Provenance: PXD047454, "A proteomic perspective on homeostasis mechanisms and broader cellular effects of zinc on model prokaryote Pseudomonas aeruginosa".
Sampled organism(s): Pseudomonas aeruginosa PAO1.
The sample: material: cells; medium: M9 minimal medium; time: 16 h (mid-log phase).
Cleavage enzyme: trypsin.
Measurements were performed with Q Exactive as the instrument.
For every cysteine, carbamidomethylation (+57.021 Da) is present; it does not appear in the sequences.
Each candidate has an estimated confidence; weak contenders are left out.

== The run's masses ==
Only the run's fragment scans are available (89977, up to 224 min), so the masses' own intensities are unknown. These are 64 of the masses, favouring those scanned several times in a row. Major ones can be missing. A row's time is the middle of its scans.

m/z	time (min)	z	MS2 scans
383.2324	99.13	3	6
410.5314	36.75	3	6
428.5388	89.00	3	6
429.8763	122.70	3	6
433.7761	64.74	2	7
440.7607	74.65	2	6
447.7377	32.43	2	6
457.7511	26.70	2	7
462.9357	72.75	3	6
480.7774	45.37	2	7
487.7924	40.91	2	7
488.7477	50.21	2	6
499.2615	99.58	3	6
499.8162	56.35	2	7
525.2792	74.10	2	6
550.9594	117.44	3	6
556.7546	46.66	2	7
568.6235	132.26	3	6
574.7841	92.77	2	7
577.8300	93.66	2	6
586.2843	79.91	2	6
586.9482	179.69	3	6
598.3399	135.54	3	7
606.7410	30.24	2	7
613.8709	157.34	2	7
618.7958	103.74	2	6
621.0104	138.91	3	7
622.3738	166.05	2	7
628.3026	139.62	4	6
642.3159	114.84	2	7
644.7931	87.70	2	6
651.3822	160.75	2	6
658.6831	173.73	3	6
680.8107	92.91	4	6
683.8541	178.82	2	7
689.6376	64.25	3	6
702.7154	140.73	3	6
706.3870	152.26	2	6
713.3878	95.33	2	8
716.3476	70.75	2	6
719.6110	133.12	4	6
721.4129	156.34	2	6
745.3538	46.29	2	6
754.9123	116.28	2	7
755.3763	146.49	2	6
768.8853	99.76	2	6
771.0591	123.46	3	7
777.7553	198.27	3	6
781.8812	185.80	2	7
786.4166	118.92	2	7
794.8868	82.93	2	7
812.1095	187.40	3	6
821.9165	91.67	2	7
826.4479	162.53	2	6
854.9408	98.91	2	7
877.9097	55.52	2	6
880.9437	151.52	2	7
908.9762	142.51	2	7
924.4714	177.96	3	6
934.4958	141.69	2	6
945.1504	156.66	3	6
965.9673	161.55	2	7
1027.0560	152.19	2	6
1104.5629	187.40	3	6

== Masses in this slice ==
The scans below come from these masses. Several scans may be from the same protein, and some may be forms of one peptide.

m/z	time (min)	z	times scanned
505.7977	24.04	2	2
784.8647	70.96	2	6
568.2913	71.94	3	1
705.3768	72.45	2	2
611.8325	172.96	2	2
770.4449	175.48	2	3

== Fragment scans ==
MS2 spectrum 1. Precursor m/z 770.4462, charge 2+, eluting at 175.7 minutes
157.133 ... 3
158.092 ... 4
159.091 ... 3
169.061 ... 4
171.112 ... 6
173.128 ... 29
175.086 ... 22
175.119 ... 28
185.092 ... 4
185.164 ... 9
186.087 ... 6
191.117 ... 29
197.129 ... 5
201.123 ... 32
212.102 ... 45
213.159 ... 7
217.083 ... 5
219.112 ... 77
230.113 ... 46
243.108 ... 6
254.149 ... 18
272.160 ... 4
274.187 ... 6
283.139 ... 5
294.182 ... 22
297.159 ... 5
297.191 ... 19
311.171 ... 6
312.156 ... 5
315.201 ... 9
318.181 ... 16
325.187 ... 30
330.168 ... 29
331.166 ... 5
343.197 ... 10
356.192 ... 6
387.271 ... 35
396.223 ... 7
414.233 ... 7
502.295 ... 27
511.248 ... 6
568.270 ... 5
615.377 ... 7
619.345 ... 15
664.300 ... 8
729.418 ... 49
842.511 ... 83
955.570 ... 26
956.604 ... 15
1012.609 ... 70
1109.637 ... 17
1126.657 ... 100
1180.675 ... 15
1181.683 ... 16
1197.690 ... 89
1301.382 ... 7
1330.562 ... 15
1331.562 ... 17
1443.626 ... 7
Identified fragments: 1126.657: y10, 1197.690: y11, 842.511: y7, 1012.609: y9, 729.418: y6, 230.113: b3, 212.102: b3-H2O, 387.271: y3, 201.123: int SL, 325.187: b4-H2O, 173.128: int SL-CO, 175.119: y1, 502.295: y4, 254.149: int ASL-H2O, 1109.637: y10-NH3, 1181.683: y11-NH3 13C, 1180.675: y11-NH3, 343.197: b4, 185.164: int LV-CO, 315.201: a4, 396.223: b5-H2O, 213.159: int LV, 615.377: y5, 414.233: b5, 243.108: int ANG, 186.087: int AN, 171.112: int GL, 356.192: int LANG, 511.248: b6-NH3, 274.187: y2, 568.270: b7-NH3, 272.160: int ASL, 158.092: y1-NH3
Call: AASLANGLLNIDLVR [99%]
Protein: Heat-shock protein IbpA (ibpA, Q9HZ98)

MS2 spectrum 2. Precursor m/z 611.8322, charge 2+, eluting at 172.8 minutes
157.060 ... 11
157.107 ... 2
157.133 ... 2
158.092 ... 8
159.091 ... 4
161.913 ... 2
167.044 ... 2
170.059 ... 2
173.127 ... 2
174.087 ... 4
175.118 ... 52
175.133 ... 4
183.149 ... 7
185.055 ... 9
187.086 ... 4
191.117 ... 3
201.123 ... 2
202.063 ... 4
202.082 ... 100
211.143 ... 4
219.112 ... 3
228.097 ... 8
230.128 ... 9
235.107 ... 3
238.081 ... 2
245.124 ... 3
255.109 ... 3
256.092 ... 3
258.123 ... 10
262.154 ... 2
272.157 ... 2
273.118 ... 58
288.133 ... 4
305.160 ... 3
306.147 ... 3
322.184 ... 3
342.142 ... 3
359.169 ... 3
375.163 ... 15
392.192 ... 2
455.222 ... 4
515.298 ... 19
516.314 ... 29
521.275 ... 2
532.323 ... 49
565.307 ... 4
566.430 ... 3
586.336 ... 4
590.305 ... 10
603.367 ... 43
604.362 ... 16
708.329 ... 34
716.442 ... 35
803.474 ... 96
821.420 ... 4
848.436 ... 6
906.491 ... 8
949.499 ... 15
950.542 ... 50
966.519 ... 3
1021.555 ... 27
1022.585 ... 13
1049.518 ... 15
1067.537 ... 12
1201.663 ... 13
Identified fragments: 202.082: b2, 803.474: y7, 273.118: b3, 175.118: y1, 950.542: y8, 532.323: y4, 716.442: y6, 515.298: y4-NH3, 185.055: b2-NH3, 158.092: y1-NH3, 183.149: int PL-CO, 211.143: int PL, 586.336: y5-NH3, 174.087: a2, 255.109: b3-H2O, 305.160: y2-NH3, 235.107: int FS, 322.184: y2, 191.117: int AF-CO, 219.112: int AF, 245.124: a3, 256.092: b3-NH3, 201.123: int SL, 272.157: int SLA, 157.107: y1-H2O, 173.127: int SL-CO
Call: SNAFSLAPLFR [99%]
Protein: Heat-shock protein IbpA (ibpA, Q9HZ98)

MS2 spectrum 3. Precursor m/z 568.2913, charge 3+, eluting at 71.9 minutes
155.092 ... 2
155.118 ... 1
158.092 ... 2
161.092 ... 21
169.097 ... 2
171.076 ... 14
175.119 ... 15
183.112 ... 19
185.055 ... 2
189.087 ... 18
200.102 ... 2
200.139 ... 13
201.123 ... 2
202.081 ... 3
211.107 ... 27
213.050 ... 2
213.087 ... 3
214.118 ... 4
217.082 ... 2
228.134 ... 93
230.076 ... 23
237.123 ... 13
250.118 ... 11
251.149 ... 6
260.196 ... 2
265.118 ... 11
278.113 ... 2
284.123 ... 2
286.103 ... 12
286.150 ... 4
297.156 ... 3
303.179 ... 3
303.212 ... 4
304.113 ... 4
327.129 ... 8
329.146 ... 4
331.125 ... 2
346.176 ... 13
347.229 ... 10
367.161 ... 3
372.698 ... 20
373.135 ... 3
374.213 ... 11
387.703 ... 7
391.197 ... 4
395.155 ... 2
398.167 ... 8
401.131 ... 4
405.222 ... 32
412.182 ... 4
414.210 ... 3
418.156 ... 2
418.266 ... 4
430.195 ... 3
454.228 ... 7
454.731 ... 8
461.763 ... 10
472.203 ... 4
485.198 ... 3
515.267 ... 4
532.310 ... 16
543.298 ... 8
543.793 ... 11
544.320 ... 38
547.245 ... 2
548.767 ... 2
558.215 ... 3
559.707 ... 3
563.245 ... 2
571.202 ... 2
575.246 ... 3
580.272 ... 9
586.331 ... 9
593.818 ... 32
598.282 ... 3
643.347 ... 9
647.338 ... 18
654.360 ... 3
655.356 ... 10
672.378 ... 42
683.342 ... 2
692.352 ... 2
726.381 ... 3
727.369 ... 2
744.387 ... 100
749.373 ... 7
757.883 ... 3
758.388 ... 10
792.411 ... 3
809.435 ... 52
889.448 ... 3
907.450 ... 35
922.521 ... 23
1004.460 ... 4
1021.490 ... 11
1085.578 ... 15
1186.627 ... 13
Identified fragments: 809.435: y7, 672.378: y6, 544.320: y5, 593.818: y10²⁺, 405.222: y7²⁺, 922.521: y8, 161.092: a2, 189.087: b2, 1085.578: y9, 175.119: y1, 171.076: b2-H2O, 1186.627: y10, 286.103: b3-H2O, 374.213: y3, 461.763: y8²⁺, 655.356: y6-NH3, 643.347: y11²⁺, 580.272: b10²⁺, 543.298: y9²⁺, 749.373: y13-NH3²⁺, 329.146: int DNV, 286.150: y2-NH3, 304.113: b3, 401.131: b4-NH3, 757.883: y13²⁺, 430.195: int TDNV, 792.411: y7-NH3, 303.179: y2, 414.210: int YLH, 418.156: b4, 158.092: y1-NH3, 331.125: int TDN
Call: STDNVTYLHQGIAQR [90%]
Protein: Heat-shock protein IbpA (ibpA, Q9HZ98)
Looks chimeric with: LNYPDNASLK, 2+, precursor 567.79. Ions: 228.134: b2, 260.196: y2, 347.229: y3, 391.197: b3, 418.266: y4, 532.310: y5, 647.338: y6, 744.387: y7, 907.450: y8, 1021.490: y9

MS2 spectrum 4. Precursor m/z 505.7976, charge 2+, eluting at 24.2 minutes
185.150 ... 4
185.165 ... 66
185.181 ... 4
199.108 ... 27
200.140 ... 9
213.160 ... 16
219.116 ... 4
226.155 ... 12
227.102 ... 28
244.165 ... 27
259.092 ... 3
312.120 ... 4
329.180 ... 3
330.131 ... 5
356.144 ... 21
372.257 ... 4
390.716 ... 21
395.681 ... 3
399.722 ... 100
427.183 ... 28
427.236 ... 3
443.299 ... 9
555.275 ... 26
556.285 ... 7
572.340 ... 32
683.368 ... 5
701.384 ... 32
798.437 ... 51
Identified fragments: 399.722: y7²⁺, 185.165: a2, 798.437: y7, 701.384: y6, 572.340: y5, 227.102: int PE, 427.183: int PEEA, 199.108: int PE-CO, 244.165: y2, 555.275: int PEEAK, 390.716: y7-H2O²⁺, 356.144: int PEE, 213.160: b2, 226.155: y2-H2O, 200.140: int AK, 443.299: y4, 683.368: y6-H2O, 330.131: int EEA, 372.257: y3, 312.120: int EEA-H2O, 259.092: int EE, 329.180: int EAK
Call: LVPEEAKPK [99%]
Protein: Heat-shock protein IbpA (ibpA, Q9HZ98)

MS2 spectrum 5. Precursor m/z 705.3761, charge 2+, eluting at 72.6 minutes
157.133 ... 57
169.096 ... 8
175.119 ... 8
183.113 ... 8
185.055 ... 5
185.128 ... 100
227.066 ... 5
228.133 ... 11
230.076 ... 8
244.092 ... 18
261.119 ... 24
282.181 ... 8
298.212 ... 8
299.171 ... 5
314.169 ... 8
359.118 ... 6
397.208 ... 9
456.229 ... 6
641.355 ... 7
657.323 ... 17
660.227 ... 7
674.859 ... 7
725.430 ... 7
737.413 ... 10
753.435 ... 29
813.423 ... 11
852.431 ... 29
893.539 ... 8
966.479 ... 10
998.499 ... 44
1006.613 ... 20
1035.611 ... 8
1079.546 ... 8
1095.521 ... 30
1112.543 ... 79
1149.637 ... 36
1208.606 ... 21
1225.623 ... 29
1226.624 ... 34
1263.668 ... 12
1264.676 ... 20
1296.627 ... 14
Identified fragments: 185.128: b2, 1112.543: y10, 157.133: a2, 998.499: y9, 1149.637: b11, 1226.624: y11 13C, 1095.521: y10-NH3, 1225.623: y11, 753.435: b7, 261.119: y2, 1208.606: y11-NH3, 244.092: y2-NH3, 657.323: y6, 1263.668: b12, 228.133: int IN, 813.423: y7, 397.208: int PALD, 282.181: int PAL, 230.076: int DN, 298.212: b3, 169.096: int PA, 456.229: int NGQR, 359.118: y3-NH3, 299.171: int AIN
Call: IAINGQRPALDNQ [99%]
Protein: Heat-shock protein IbpA (ibpA, Q9HZ98)

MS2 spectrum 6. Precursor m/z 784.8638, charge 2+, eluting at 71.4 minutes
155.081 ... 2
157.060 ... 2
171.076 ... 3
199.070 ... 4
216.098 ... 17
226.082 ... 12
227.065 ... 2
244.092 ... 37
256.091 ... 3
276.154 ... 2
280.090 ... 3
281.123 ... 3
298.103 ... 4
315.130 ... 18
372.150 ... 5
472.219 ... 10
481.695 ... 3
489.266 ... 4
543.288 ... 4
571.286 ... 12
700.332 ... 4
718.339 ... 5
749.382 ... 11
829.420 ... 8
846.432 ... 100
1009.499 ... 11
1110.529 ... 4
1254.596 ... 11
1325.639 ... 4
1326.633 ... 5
Identified fragments: 846.432: y7, 244.092: b2, 315.130: b3, 216.098: a2, 226.082: b2-H2O, 571.286: int PPYNV, 1254.596: y11, 1009.499: y8, 749.382: y6, 472.219: int PPYN, 1326.633: y12 13C, 372.150: b4, 1325.639: y12, 700.332: int PPYNVE, 489.266: y4, 298.103: b3-NH3, 227.065: b2-NH3, 276.154: y2
Call: NEAGSTYPPYNVEK [99%]
Protein: Heat-shock protein IbpA (ibpA, Q9HZ98)

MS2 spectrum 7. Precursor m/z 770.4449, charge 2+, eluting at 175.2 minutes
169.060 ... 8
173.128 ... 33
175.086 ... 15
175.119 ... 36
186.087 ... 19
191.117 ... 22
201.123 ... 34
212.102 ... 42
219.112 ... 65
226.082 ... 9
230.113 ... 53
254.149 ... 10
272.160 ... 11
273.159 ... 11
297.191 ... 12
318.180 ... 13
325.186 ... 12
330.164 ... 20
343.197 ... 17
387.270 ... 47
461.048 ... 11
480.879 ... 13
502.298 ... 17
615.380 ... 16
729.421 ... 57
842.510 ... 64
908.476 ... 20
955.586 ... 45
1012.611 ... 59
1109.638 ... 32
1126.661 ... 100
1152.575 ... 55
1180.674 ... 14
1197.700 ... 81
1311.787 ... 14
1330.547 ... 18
Same precursor as scan 1. Shared peaks include that scan's y3, y4, y5, y6, y7, y9, y10 and y11.
Identified fragments: 1126.661: y10, 1197.700: y11, 842.510: y7, 1012.611: y9, 729.421: y6, 230.113: b3, 387.270: y3, 955.586: y8, 212.102: b3-H2O, 175.119: y1, 201.123: int SL, 173.128: int SL-CO, 1109.638: y10-NH3, 908.476: b10-NH3, 186.087: int AN, 502.298: y4, 343.197: b4, 615.380: y5, 1180.674: y11-NH3, 325.186: b4-H2O, 272.160: int ASL, 254.149: int ASL-H2O
Call: AASLANGLLNIDLVR [99%]
Protein: Heat-shock protein IbpA (ibpA, Q9HZ98)

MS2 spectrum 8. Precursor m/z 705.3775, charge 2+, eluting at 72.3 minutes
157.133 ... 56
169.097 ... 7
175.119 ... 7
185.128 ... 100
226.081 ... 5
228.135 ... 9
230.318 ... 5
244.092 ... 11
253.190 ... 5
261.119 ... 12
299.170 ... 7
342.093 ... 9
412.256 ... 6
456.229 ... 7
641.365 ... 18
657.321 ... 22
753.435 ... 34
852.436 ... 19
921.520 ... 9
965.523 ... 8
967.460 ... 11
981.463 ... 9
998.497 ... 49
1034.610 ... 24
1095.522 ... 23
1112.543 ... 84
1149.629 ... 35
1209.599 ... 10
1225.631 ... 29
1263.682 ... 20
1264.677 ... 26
Same precursor as scan 5 and at about the same time. Shared peaks include that scan's b7, b11, b12, y2, y6, y9, y10 and y11.
Identified fragments: 185.128: b2, 1112.543: y10, 157.133: a2, 998.497: y9, 1149.629: b11, 753.435: b7, 1225.631: y11, 1264.677: b12 13C, 1034.610: b10, 1095.522: y10-NH3, 657.321: y6, 1263.682: b12, 261.119: y2, 244.092: y2-NH3, 228.135: int IN, 981.463: y9-NH3, 921.520: b9, 169.097: int PA, 299.170: int AIN, 456.229: int NGQR, 412.256: b4
Call: IAINGQRPALDNQ [99%]
Protein: Heat-shock protein IbpA (ibpA, Q9HZ98)

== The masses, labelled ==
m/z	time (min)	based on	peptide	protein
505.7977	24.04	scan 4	LVPEEAKPK	ibpA
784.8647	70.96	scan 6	NEAGSTYPPYNVEK	ibpA
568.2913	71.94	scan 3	STDNVTYLHQGIAQR	ibpA
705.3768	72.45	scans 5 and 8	IAINGQRPALDNQ	ibpA
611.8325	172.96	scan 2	SNAFSLAPLFR	ibpA
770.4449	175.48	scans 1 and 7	AASLANGLLNIDLVR	ibpA

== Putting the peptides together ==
- Scans 1, 2, 3, 4, 5, 6, 7 and 8: 6 peptides of Heat-shock protein IbpA (ibpA, Q9HZ98). These scans cover residues 2-12, 30-43, 82-96, 112-135 and 137-149 of its 149 residues.